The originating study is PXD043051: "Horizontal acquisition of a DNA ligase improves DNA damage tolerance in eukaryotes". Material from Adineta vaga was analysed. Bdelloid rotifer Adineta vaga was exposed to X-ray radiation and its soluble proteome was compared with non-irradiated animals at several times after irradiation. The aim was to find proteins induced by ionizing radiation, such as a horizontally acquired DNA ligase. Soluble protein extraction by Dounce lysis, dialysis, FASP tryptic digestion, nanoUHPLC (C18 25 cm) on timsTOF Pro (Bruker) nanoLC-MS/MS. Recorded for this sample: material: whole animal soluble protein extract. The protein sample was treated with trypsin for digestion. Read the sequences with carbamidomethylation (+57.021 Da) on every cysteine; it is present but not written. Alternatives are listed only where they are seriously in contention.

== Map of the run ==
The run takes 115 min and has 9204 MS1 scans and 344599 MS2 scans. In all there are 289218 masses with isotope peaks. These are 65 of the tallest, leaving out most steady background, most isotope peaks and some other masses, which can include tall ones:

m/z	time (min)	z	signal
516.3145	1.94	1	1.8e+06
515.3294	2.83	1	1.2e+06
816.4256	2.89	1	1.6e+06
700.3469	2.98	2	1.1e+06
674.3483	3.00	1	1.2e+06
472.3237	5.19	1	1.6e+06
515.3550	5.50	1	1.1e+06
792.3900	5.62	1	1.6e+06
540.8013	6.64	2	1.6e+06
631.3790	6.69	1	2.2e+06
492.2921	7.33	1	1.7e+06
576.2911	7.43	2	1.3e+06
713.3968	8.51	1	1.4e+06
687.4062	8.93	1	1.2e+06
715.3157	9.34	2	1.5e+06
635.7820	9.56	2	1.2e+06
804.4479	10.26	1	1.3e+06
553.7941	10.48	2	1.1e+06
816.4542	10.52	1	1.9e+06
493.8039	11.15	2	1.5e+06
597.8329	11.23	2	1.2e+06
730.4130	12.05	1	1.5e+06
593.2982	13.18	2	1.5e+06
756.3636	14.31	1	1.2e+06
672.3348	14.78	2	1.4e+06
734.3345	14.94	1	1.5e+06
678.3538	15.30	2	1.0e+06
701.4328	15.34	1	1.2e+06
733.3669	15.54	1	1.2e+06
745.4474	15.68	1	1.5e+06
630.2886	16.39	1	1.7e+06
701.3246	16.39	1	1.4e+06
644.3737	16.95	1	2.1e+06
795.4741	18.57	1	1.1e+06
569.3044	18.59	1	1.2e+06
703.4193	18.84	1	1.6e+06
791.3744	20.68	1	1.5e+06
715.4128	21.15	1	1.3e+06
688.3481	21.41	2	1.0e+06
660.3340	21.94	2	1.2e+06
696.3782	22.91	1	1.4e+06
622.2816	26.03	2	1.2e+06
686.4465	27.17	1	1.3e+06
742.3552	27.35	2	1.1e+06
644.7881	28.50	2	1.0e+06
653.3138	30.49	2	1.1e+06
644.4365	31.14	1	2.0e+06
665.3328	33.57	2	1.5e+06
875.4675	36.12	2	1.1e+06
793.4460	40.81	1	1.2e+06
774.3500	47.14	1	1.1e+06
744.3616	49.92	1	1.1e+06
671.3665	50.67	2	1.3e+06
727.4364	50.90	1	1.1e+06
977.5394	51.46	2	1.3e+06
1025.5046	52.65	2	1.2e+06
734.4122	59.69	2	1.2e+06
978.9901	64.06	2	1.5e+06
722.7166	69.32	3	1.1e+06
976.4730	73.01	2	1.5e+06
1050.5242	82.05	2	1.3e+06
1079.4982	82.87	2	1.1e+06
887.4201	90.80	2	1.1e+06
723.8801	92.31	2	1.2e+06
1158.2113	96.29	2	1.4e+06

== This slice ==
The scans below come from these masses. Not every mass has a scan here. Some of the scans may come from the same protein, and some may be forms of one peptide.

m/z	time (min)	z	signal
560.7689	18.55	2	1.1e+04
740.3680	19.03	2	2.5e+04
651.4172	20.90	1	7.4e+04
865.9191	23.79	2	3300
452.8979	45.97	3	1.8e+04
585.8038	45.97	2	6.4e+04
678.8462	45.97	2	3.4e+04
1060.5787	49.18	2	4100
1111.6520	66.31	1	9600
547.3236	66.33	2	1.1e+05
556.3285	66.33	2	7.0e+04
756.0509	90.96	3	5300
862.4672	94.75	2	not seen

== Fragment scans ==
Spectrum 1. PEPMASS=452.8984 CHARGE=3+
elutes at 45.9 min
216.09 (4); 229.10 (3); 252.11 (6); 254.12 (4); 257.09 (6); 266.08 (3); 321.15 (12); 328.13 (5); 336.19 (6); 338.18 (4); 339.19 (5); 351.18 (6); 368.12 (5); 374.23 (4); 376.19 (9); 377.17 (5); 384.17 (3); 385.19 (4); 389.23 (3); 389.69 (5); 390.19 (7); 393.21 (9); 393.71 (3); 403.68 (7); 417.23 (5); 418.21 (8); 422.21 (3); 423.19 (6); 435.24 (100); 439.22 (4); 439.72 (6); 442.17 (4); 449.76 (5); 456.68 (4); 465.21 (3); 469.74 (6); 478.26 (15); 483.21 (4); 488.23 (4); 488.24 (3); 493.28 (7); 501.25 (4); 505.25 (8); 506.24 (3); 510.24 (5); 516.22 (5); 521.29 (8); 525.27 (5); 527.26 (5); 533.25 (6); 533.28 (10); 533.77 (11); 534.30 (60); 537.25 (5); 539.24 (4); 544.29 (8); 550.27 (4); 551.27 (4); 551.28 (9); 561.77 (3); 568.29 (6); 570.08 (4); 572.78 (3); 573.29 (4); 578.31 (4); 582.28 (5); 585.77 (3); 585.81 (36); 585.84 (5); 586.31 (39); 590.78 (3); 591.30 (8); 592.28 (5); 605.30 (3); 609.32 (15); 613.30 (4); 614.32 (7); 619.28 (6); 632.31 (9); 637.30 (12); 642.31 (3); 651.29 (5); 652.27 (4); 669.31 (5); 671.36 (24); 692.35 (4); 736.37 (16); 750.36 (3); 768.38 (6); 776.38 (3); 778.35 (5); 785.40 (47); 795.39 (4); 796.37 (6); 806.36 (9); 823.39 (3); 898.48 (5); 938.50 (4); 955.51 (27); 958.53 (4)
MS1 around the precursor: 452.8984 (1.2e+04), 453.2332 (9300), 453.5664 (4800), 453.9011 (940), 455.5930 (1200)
Assigned peaks:
252.11  NH internal
321.15  y2-17
336.19  y5(2+)
338.18  y2
351.18  NHV internal
384.17  b3-18
393.21  y6(2+)
403.68  b7-17(2+)
418.21  y3-17
422.21  GINH internal
435.24  y3
442.17  b4-17
469.74  y8-17(2+)
478.26  y8(2+)
501.25  b9-18(2+)
533.77  y9-17(2+)
534.30  y4
585.81  y10(2+)
586.31  y10(2+) iso1
669.31  b6-17
671.36  y5
768.38  y6-17
785.40  y6
795.39  a7
806.36  b7-17
823.39  b7
898.48  y7
955.51  y8
Matches:
* WSQGINHVPYR (very high)
From: Large ribosomal subunit protein eL31 (EDS130_LOCUS20038, A0A814P3K2, Adineta ricciae)

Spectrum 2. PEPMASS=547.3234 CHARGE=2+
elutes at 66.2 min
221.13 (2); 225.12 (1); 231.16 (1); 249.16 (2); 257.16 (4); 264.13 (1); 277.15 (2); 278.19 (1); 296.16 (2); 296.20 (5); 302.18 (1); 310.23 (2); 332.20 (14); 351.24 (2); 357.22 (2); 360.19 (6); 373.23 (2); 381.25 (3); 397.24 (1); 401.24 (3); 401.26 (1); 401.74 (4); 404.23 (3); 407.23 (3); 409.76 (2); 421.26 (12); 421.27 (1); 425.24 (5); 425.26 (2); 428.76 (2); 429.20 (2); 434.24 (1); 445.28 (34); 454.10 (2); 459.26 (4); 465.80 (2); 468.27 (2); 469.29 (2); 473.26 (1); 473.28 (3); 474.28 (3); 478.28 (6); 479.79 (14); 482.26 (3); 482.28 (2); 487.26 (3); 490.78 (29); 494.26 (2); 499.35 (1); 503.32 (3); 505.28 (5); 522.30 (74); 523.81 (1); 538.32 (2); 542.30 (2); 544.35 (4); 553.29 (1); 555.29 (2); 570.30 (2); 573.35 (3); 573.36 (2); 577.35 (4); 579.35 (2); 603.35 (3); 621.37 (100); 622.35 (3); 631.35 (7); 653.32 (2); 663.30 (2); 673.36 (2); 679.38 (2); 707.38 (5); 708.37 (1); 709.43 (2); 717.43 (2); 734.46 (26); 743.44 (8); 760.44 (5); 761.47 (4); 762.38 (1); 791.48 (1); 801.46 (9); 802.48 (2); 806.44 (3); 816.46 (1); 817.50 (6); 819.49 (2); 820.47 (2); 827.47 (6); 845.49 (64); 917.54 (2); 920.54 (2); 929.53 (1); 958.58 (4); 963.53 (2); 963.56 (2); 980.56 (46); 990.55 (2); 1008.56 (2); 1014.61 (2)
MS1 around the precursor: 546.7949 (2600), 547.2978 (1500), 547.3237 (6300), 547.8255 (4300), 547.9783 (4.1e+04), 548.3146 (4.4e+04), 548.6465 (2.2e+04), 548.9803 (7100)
Assigned peaks:
249.16  a2
257.16  y2-17
277.15  b2
296.20  T(-h2o)LV internal
302.18  y5-18(2+)
332.20  a3
360.19  b3
397.24  T(-h2o)LVT internal
404.23  y3-17
421.26  y3
445.28  a4
459.26  YT(-h2o)LV internal
473.28  b4
482.26  y8-17(2+)
490.78  y8(2+)
505.28  y4-17
522.30  y4
538.32  precursor-18(2+)
603.35  y5-18
621.37  y5
717.43  y6-17
734.46  y6
817.50  y7
820.47  b7
963.53  y8-17
980.56  y8
Matches:
* LYT(-h2o)LVTFVR (high)
From: Large ribosomal subunit protein eL31 (EDS130_LOCUS20038, A0A814P3K2, Adineta ricciae)

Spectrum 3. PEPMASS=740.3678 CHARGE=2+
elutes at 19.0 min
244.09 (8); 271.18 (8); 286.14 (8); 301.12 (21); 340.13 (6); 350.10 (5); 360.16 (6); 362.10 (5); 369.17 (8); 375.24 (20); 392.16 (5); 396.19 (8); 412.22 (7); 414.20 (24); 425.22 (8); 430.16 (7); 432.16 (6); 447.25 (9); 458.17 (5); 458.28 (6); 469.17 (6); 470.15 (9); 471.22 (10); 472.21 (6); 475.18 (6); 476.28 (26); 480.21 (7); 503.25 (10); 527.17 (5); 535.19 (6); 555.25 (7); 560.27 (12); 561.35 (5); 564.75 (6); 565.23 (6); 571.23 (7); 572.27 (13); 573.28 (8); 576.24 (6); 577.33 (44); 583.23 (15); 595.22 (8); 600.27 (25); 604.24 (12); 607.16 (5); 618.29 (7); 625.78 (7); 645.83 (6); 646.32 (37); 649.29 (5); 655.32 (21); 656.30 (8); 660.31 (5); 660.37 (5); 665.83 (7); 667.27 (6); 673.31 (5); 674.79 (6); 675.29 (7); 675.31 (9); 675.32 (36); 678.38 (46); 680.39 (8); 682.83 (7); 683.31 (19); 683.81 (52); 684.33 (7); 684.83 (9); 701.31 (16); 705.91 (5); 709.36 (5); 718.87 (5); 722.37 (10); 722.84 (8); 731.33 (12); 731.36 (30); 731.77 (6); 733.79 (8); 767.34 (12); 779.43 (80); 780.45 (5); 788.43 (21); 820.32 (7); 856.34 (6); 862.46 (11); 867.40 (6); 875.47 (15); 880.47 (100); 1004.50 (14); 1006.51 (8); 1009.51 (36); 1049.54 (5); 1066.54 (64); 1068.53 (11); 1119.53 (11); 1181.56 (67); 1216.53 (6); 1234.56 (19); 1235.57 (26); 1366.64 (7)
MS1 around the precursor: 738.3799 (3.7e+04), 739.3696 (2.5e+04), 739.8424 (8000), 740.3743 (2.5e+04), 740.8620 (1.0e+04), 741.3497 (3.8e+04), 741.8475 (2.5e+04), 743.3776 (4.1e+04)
Assigned peaks:
244.09  QD internal
271.18  a3
301.12  GQD internal
375.24  y3
396.19  b4-18
414.20  b4
430.16  QDGE internal
458.28  y4-18
471.22  b5
476.28  y4
572.27  a6
577.33  y5
583.23  b6-17
600.27  b6
646.32  y12-18(2+)
655.32  y12(2+)
660.37  y6-18
673.31  a7
675.31  y13-17(2+)
678.38  y6
683.31  b7-18
701.31  b7
731.36  precursor-18(2+)
779.43  y7
862.46  y8-18
880.47  y8
1009.51  y9
1066.54  y10
1181.56  y11
1366.64  y13
Matches:
* IGQDGETTTTTTVR (very high)
From: Cordon-bleu ubiquitin-like domain-containing protein (EDS130_LOCUS8355, A0A815HZE5, Adineta ricciae)

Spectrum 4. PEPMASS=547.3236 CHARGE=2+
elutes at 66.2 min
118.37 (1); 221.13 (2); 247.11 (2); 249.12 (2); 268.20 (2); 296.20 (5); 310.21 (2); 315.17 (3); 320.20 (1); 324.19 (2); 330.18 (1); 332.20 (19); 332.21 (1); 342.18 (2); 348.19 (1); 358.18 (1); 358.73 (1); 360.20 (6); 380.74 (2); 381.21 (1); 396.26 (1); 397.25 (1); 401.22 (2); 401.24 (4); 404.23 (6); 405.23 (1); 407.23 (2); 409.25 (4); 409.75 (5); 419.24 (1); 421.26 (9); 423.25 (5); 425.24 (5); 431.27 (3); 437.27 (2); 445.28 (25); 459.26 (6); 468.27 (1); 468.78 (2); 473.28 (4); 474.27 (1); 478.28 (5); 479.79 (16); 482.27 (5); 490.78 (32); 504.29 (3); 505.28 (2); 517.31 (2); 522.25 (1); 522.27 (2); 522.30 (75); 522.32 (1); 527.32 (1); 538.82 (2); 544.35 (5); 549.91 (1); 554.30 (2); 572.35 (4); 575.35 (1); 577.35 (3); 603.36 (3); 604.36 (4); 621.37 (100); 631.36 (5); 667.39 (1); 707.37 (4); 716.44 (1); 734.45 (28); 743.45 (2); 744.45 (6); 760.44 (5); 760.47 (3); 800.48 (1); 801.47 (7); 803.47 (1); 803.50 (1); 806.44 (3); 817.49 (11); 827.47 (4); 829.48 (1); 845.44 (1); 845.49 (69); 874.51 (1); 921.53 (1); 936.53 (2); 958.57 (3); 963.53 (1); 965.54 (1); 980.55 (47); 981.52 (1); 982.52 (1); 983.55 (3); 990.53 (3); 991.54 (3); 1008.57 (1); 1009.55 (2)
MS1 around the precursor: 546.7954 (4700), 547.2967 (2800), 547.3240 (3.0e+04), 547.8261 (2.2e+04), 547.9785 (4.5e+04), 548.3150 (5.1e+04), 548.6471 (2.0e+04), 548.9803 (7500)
The same precursor as scan 2 and at about the same time. The peaks in common include scan 2's b4, y3, y4, y5, y6, y7, y8 and y8(2+).
Assigned peaks:
247.11  YT(-h2o) internal
296.20  T(-h2o)LV internal
332.20  a3
342.18  b3-18
358.73  y6-18(2+)
360.20  b3
397.25  T(-h2o)LVT internal
404.23  y3-17
409.25  y7(2+)
409.75  y7(2+) iso1
421.26  y3
445.28  a4
459.26  YT(-h2o)LV internal
473.28  b4
482.27  y8-17(2+)
490.78  y8(2+)
504.29  y4-18
505.28  y4-17
522.30  y4
538.82  precursor-17(2+)
544.35  a5
572.35  b5
603.36  y5-18
621.37  y5
716.44  y6-18
734.45  y6
800.48  y7-17
817.49  y7
963.53  y8-17
980.55  y8
Matches:
* LYT(-h2o)LVTFVR (high)
From: Large ribosomal subunit protein eL31 (EDS130_LOCUS20038, A0A814P3K2, Adineta ricciae)

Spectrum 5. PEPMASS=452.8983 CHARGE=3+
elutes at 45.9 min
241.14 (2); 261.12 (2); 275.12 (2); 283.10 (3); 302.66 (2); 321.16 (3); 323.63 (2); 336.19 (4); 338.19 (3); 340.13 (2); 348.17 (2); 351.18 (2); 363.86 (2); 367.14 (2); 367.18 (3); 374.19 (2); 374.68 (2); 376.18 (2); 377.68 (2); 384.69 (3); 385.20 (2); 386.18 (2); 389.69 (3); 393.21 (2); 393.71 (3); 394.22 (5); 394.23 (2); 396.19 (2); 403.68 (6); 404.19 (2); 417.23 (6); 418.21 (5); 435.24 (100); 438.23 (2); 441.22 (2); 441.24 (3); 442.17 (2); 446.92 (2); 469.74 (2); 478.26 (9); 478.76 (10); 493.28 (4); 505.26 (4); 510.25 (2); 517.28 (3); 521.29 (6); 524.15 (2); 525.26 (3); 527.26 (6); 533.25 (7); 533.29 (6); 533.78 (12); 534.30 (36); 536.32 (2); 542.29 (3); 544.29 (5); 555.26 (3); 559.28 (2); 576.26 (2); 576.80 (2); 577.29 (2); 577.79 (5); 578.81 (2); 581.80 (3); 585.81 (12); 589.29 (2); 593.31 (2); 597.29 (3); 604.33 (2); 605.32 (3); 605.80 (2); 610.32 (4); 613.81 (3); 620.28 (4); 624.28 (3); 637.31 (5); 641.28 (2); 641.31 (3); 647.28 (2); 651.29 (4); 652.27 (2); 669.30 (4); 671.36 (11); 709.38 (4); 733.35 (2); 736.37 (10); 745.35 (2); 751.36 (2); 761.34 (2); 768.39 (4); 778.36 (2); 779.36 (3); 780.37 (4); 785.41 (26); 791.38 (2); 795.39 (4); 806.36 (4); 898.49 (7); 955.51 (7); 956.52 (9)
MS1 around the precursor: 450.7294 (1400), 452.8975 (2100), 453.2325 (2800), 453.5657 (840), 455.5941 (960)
Same precursor as scan 1 and at about the same time. Shared peaks include that scan's y5, y5(2+), y6, y6(2+), y7, y8, y8(2+) and y10(2+).
Assigned peaks:
261.12  PY internal
321.16  y2-17
336.19  y5(2+)
338.19  y2
351.18  NHV internal
384.69  y6-17(2+)
393.21  y6(2+)
403.68  b7-17(2+)
417.23  y3-18
418.21  y3-17
435.24  y3
441.24  y7-17(2+)
442.17  b4-17
469.74  y8-17(2+)
478.26  y8(2+)
478.76  y8(2+) iso1
517.28  y4-17
533.78  y9-17(2+)
534.30  y4
542.29  y9(2+)
555.26  b5-17
576.80  y10-18(2+)
577.29  y10-17(2+)
585.81  y10(2+)
669.30  b6-17
671.36  y5
768.39  y6-17
785.41  y6
806.36  b7-17
898.49  y7
955.51  y8
Matches:
* WSQGINHVPYR (very high)
From: Large ribosomal subunit protein eL31 (EDS130_LOCUS20038, A0A814P3K2, Adineta ricciae)

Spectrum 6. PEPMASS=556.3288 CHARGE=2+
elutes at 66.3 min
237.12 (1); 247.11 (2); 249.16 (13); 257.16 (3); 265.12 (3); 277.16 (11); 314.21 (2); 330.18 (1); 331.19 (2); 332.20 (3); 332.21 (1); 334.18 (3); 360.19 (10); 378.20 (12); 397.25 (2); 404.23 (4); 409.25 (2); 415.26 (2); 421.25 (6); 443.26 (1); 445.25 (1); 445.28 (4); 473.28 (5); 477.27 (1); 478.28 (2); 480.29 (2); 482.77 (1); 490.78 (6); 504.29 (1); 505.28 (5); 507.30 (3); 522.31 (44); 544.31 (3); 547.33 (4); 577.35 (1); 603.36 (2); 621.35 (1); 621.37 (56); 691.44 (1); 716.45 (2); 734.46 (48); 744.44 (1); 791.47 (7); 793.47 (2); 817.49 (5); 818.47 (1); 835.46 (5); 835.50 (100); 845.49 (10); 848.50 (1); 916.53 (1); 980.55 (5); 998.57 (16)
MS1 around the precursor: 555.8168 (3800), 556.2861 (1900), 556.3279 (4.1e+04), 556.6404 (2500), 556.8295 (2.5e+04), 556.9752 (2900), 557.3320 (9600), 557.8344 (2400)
Compared with scan 4, the neutral mass is about 18.01 Da heavier. The peaks in common include that scan's y3, y4, y5 and y6. Moved by the same mass: that scan's b3 to 378.20, y7 to 835.50, y8 to 998.57.
Assigned peaks:
237.12  YT-28 internal
247.11  YT-18 internal
249.16  a2
257.16  y2-17
265.12  YT internal
277.16  b2
314.21  TLV internal
360.19  b3-18
378.20  b3
404.23  y3-17
409.25  y7-18(2+)
415.26  TLVT internal
421.25  y3
473.28  b4-18
477.27  YTLV internal
490.78  y8-18(2+)
504.29  y4-18
505.28  y4-17
522.31  y4
547.33  precursor-18(2+)
603.36  y5-18
621.37  y5
716.45  y6-18
734.46  y6
817.49  y7-18
818.47  y7-17
835.50  y7
980.55  y8-18
998.57  y8
Matches:
* LYTLVTFVR (very high)
From: Large ribosomal subunit protein eL31 (EDS130_LOCUS20038, A0A814P3K2, Adineta ricciae)

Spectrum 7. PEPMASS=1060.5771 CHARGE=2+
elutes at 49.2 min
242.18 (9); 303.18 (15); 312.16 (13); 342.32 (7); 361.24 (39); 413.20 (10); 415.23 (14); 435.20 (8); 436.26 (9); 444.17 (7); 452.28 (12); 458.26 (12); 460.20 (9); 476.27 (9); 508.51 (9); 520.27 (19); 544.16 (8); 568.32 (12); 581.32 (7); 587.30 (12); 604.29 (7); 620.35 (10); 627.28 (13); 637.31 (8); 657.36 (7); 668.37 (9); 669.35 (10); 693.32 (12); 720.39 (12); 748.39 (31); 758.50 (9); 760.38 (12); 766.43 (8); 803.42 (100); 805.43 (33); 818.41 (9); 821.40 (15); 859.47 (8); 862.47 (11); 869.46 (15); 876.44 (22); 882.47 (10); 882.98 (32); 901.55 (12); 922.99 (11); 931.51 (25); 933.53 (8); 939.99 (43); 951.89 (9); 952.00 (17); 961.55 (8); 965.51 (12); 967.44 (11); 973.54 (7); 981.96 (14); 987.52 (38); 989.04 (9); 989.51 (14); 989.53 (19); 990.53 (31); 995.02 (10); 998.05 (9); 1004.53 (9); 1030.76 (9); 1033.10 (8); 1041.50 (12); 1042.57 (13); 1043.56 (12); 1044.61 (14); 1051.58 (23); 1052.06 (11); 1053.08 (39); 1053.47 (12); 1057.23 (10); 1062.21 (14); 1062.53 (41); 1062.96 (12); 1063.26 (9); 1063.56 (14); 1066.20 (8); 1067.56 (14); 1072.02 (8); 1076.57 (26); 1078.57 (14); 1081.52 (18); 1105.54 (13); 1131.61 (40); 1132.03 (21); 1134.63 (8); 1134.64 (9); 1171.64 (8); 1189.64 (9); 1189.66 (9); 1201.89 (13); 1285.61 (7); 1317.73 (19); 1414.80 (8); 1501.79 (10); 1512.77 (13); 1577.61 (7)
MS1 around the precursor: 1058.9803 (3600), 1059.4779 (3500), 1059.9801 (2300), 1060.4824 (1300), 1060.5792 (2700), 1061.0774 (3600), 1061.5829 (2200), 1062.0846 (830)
Assigned peaks: none
Matches: not identified

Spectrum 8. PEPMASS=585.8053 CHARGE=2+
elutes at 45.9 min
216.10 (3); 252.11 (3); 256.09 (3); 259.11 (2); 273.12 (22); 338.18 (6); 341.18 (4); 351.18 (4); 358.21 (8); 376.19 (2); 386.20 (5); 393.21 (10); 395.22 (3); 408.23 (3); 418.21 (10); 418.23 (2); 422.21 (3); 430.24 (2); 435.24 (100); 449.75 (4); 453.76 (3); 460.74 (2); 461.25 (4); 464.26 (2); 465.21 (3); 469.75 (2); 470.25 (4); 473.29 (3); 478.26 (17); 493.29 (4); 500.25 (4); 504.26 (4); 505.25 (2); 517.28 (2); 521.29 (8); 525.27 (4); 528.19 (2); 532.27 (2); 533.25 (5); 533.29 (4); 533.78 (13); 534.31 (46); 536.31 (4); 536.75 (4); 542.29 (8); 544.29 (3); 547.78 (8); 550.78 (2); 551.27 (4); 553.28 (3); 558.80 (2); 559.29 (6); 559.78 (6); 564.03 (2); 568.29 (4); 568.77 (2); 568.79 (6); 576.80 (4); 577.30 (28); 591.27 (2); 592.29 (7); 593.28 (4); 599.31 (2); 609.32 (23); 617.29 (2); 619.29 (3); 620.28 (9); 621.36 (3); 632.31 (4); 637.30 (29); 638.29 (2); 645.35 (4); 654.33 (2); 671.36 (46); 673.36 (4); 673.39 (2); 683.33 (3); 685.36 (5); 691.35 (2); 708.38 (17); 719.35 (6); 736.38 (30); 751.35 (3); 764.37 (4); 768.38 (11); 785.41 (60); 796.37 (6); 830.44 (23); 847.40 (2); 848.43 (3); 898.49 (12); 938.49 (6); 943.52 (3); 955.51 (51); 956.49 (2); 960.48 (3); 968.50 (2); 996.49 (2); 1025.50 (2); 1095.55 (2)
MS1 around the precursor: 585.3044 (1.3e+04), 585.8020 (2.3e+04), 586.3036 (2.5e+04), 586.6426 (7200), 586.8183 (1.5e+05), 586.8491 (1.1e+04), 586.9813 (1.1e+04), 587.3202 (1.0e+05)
Compared with scan 5, the neutral mass is about 186.08 Da lighter. The two peak together, so the shorter may have broken off the longer in the ion source. The peaks in common include that scan's y4, y5, y6, y6(2+), y7, y8, y8(2+) and y9(2+).
Assigned peaks:
216.10  b2
252.11  NH internal
256.09  b3-17
273.12  b3
338.18  y2
351.18  NHV internal
358.21  a4
386.20  b4
393.21  y6(2+)
418.21  y3-17
435.24  y3
449.75  y7(2+)
464.26  INHV internal
469.75  y8-17(2+)
478.26  y8(2+)
500.25  b5
517.28  y4-17
533.78  y9-17(2+)
534.31  y4
542.29  y9(2+)
576.80  precursor-18(2+)
577.30  precursor-17(2+)
609.32  a6
619.29  b6-18
620.28  b6-17
637.30  b6
654.33  y5-17
671.36  y5
708.38  a7
719.35  b7-17
736.38  b7
768.38  y6-17
785.41  y6
898.49  y7
938.49  y8-17
955.51  y8
968.50  a9
996.49  b9
Matches:
* SQGINHVPYR (very high)
From: Large ribosomal subunit protein eL31 (EDS130_LOCUS20038, A0A814P3K2, Adineta ricciae)

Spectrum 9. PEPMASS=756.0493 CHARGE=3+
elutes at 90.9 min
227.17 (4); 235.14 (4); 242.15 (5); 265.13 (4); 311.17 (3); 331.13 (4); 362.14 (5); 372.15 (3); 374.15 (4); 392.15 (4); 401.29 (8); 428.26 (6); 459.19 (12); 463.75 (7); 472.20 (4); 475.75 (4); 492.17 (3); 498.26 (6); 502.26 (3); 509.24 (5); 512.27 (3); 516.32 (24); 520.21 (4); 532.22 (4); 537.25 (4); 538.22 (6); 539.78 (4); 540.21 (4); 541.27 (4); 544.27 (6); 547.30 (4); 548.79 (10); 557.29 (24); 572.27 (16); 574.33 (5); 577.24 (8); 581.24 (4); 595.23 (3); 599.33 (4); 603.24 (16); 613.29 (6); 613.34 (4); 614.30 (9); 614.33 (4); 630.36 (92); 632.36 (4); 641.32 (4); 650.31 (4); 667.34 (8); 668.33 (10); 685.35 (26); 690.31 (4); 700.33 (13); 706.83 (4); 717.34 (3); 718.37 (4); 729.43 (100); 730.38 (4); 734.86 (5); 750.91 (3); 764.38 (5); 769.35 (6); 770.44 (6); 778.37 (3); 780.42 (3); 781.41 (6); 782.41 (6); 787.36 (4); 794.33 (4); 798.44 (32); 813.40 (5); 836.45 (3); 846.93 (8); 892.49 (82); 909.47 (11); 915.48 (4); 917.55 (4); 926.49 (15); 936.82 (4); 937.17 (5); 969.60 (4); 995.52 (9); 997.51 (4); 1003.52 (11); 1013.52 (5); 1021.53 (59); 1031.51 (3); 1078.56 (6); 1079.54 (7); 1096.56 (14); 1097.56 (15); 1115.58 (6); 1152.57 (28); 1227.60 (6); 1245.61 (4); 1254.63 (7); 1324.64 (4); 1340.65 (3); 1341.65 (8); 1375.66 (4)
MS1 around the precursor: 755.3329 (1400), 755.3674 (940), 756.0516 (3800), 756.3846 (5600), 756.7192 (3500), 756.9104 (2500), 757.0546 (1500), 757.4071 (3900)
Assigned peaks: none
Matches: none found

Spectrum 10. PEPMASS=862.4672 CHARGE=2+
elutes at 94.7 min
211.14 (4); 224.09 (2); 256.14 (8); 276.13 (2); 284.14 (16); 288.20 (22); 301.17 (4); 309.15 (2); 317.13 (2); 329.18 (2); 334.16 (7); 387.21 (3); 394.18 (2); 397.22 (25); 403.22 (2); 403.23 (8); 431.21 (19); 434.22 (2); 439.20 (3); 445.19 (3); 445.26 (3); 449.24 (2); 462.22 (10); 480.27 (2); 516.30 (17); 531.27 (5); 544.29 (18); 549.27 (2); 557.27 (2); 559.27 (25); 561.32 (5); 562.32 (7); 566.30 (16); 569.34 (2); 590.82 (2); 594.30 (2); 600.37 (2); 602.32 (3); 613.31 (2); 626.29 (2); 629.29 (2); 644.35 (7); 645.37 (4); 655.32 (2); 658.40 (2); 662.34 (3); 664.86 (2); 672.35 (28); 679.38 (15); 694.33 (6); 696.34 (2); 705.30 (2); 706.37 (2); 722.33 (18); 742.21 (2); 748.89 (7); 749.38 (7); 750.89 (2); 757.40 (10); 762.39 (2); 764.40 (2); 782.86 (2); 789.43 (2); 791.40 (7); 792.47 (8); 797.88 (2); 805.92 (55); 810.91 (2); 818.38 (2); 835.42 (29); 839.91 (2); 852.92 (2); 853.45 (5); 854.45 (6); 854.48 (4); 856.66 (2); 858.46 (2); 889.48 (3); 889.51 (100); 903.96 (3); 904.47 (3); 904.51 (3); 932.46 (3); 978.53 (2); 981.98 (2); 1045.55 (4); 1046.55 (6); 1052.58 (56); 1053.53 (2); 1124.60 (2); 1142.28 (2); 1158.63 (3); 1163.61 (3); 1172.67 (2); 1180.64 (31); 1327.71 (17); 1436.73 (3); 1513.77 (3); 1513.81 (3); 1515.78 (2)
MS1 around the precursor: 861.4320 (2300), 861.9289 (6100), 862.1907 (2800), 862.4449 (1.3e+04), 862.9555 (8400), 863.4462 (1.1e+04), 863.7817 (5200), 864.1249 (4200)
Assigned peaks:
211.14  b2
256.14  PW-28 internal
276.13  FQ internal
284.14  PW internal
288.20  y2
334.16  WF internal
397.22  b3
403.23  y3
431.21  PWF internal
439.20  FQY internal
445.26  y7(2+)
462.22  WFQ internal
516.30  a4
544.29  b4
549.27  y4-17
559.27  PWFQ internal
566.30  y4
590.82  y9(2+)
602.32  PILYD internal
644.35  a5
655.32  b5-17
672.35  b5
679.38  y5
722.33  PWFQY internal
748.89  y11-17(2+)
749.38  y11-17(2+) iso1
757.40  y11(2+)
792.47  y6
805.92  y12(2+)
818.38  b6-17
835.42  b6
889.51  y7
904.47  a7
932.46  b7
1045.55  b8
1052.58  y8
1158.63  b9
1163.61  y9-17
1180.64  y9
1327.71  y10
1436.73  b11
1513.77  y11
Matches:
* IPWFQYPILYDIR (very high)
From: Band 7 domain-containing protein (EDS130_LOCUS1975, A0A813P2U5, Adineta ricciae)

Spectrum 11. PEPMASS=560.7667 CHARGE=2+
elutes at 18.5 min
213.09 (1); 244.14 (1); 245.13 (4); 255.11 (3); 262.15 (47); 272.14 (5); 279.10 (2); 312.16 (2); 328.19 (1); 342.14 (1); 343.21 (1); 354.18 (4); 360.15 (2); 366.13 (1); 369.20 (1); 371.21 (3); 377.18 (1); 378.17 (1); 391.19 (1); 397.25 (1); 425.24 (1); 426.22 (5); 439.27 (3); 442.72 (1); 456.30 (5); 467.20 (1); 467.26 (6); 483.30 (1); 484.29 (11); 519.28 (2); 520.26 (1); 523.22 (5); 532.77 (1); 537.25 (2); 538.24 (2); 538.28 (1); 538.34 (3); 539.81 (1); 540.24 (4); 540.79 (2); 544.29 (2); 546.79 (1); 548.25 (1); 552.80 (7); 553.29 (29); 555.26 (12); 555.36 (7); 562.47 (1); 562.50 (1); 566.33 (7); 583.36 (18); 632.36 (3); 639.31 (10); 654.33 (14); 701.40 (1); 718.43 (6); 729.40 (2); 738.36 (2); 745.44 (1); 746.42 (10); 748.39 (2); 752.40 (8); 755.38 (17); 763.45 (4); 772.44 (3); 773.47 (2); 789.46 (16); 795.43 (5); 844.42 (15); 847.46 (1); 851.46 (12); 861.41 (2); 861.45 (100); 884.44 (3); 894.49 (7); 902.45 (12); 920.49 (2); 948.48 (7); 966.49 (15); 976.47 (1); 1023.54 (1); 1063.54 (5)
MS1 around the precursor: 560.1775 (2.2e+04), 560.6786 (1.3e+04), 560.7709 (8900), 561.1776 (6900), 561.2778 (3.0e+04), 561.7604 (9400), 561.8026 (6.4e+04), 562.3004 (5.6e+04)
Assigned peaks:
369.20  y3
426.22  y4
442.72  y8-18(2+)
467.20  b4
537.25  y5-18
538.24  y5-17
548.25  b5-18
555.26  y5
654.33  y6
738.36  y7-17
755.38  y7
884.44  y8-18
902.45  y8
Matches:
* SMFTVEGGHR (high)
From: Band 7 domain-containing protein (EDS130_LOCUS1975, A0A813P2U5, Adineta ricciae)

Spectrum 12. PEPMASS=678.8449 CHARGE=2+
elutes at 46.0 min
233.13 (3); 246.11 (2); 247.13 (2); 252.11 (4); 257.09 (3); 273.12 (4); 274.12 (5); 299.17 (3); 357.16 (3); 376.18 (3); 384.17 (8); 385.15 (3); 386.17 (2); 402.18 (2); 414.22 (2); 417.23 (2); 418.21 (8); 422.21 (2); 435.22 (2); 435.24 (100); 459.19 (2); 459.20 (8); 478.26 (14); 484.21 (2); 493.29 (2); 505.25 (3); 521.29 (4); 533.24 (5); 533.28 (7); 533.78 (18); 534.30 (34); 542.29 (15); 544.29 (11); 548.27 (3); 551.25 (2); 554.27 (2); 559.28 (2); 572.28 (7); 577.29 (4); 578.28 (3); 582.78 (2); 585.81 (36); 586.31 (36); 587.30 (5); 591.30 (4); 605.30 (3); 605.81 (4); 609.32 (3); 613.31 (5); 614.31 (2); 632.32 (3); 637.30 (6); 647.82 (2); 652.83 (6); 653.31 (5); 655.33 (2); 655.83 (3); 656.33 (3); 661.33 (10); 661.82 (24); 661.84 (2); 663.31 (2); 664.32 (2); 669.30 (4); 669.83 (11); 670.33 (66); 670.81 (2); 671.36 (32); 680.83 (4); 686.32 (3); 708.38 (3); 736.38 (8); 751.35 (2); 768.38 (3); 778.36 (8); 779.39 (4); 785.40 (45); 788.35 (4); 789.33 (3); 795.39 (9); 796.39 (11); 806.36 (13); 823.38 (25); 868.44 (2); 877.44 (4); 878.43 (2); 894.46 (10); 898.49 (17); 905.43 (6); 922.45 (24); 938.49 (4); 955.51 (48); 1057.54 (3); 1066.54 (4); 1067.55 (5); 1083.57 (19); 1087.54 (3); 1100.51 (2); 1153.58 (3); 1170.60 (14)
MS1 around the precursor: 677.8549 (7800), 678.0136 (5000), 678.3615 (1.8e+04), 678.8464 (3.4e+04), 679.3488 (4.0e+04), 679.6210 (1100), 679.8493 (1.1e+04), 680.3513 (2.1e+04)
The same neutral mass as scan 1, at another charge and at about the same time. The peaks in common include that scan's y3, y4, y5, y6, y7, y8, y8(2+) and y10(2+).
Assigned peaks:
273.12  SQG internal
274.12  b2
299.17  QGI internal
384.17  b3-18
385.15  b3-17
402.18  b3
418.21  y3-17
422.21  GINH internal
435.24  y3
459.20  b4
478.26  y8(2+)
533.78  y9-17(2+)
534.30  y4
542.29  y9(2+)
544.29  a5
554.27  b5-18
572.28  b5
577.29  y10-17(2+)
582.78  b10-18(2+)
585.81  y10(2+)
586.31  y10(2+) iso1
669.30  b6-17
669.83  precursor-18(2+)
670.33  precursor-17(2+)
671.36  y5
686.32  b6
768.38  y6-17
785.40  y6
795.39  a7
806.36  b7-17
823.38  b7
894.46  a8
898.49  y7
905.43  b8-17
922.45  b8
938.49  y8-17
955.51  y8
1066.54  y9-17
1083.57  y9
1153.58  y10-17
1170.60  y10
Matches:
* WSQGINHVPYR (very high)
From: Large ribosomal subunit protein eL31 (EDS130_LOCUS20038, A0A814P3K2, Adineta ricciae)

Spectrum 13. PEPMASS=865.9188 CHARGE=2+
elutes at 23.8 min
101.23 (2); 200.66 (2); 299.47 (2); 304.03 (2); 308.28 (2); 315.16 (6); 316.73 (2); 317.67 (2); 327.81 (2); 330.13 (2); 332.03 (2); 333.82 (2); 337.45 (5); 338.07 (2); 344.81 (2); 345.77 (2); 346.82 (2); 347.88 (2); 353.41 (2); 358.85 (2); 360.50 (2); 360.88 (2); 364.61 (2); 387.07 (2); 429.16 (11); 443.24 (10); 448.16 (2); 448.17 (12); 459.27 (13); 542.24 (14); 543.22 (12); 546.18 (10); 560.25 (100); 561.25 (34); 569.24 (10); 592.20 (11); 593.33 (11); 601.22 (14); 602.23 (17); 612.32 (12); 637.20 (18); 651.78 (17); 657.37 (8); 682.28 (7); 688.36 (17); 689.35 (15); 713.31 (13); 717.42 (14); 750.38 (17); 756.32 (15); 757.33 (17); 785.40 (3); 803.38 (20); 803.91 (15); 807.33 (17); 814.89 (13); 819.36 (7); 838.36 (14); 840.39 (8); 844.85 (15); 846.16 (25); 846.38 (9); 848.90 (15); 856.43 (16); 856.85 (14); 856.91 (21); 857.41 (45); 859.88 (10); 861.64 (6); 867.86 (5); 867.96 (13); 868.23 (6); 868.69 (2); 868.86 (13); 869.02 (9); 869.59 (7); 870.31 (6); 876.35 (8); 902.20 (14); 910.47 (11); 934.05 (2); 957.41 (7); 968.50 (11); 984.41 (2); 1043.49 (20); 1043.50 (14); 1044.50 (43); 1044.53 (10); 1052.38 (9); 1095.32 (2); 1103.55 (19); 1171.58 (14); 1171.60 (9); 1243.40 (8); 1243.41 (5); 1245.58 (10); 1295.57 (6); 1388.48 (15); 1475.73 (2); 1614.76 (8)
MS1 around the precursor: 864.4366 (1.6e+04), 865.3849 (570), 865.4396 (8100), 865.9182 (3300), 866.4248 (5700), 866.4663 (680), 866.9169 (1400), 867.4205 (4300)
Assigned peaks:
429.16  b4-18
443.24  y4
542.24  b5-18
543.22  b5-17
560.25  b5
657.37  y6
688.36  b6
750.38  y13(2+)
785.40  b7
856.91  precursor-18(2+)
857.41  precursor-17(2+)
1043.49  y9
1171.58  y10
Matches:
* CASQLKPECTLGPNR (very low)
From: Diacylglycerol kinase (EDS130_LOCUS11154, A0A814BH97, Adineta ricciae), if the peptide is right

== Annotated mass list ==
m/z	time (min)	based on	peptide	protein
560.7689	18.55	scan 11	SMFTVEGGHR	Band 7 domain-containing protein (A0A813P2U5)
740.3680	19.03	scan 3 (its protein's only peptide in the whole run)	IGQDGETTTTTTVR	Cordon-bleu ubiquitin-like domain-containing protein (A0A815HZE5) (rests on one peptide)
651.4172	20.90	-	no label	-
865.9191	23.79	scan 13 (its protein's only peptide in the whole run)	CASQLKPECTLGPNR (only a guess)	Diacylglycerol kinase (A0A814BH97), if the peptide is right (rests on one peptide)
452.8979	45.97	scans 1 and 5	WSQGINHVPYR	Large ribosomal subunit protein eL31 (A0A814P3K2)
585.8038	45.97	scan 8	SQGINHVPYR	Large ribosomal subunit protein eL31 (A0A814P3K2)
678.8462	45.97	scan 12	WSQGINHVPYR	Large ribosomal subunit protein eL31 (A0A814P3K2)
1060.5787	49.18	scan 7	no label	-
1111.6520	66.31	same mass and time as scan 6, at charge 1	LYTLVTFVR	Large ribosomal subunit protein eL31 (A0A814P3K2)
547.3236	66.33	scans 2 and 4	LYT(-h2o)LVTFVR	Large ribosomal subunit protein eL31 (A0A814P3K2)
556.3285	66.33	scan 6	LYTLVTFVR	Large ribosomal subunit protein eL31 (A0A814P3K2)
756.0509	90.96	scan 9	no label	-
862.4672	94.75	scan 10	IPWFQYPILYDIR	Band 7 domain-containing protein (A0A813P2U5)

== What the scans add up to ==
- Scans 1, 2, 4, 5, 6, 8 and 12: 3 peptides of Large ribosomal subunit protein eL31 (EDS130_LOCUS20038, A0A814P3K2, Adineta ricciae). These scans cover residues 75-85 and 104-112 of its 127 residues.
- Scans 10 and 11: 2 peptides of Band 7 domain-containing protein (EDS130_LOCUS1975, A0A813P2U5, Adineta ricciae). These scans cover residues 474-483 and 507-519 of its 734 residues.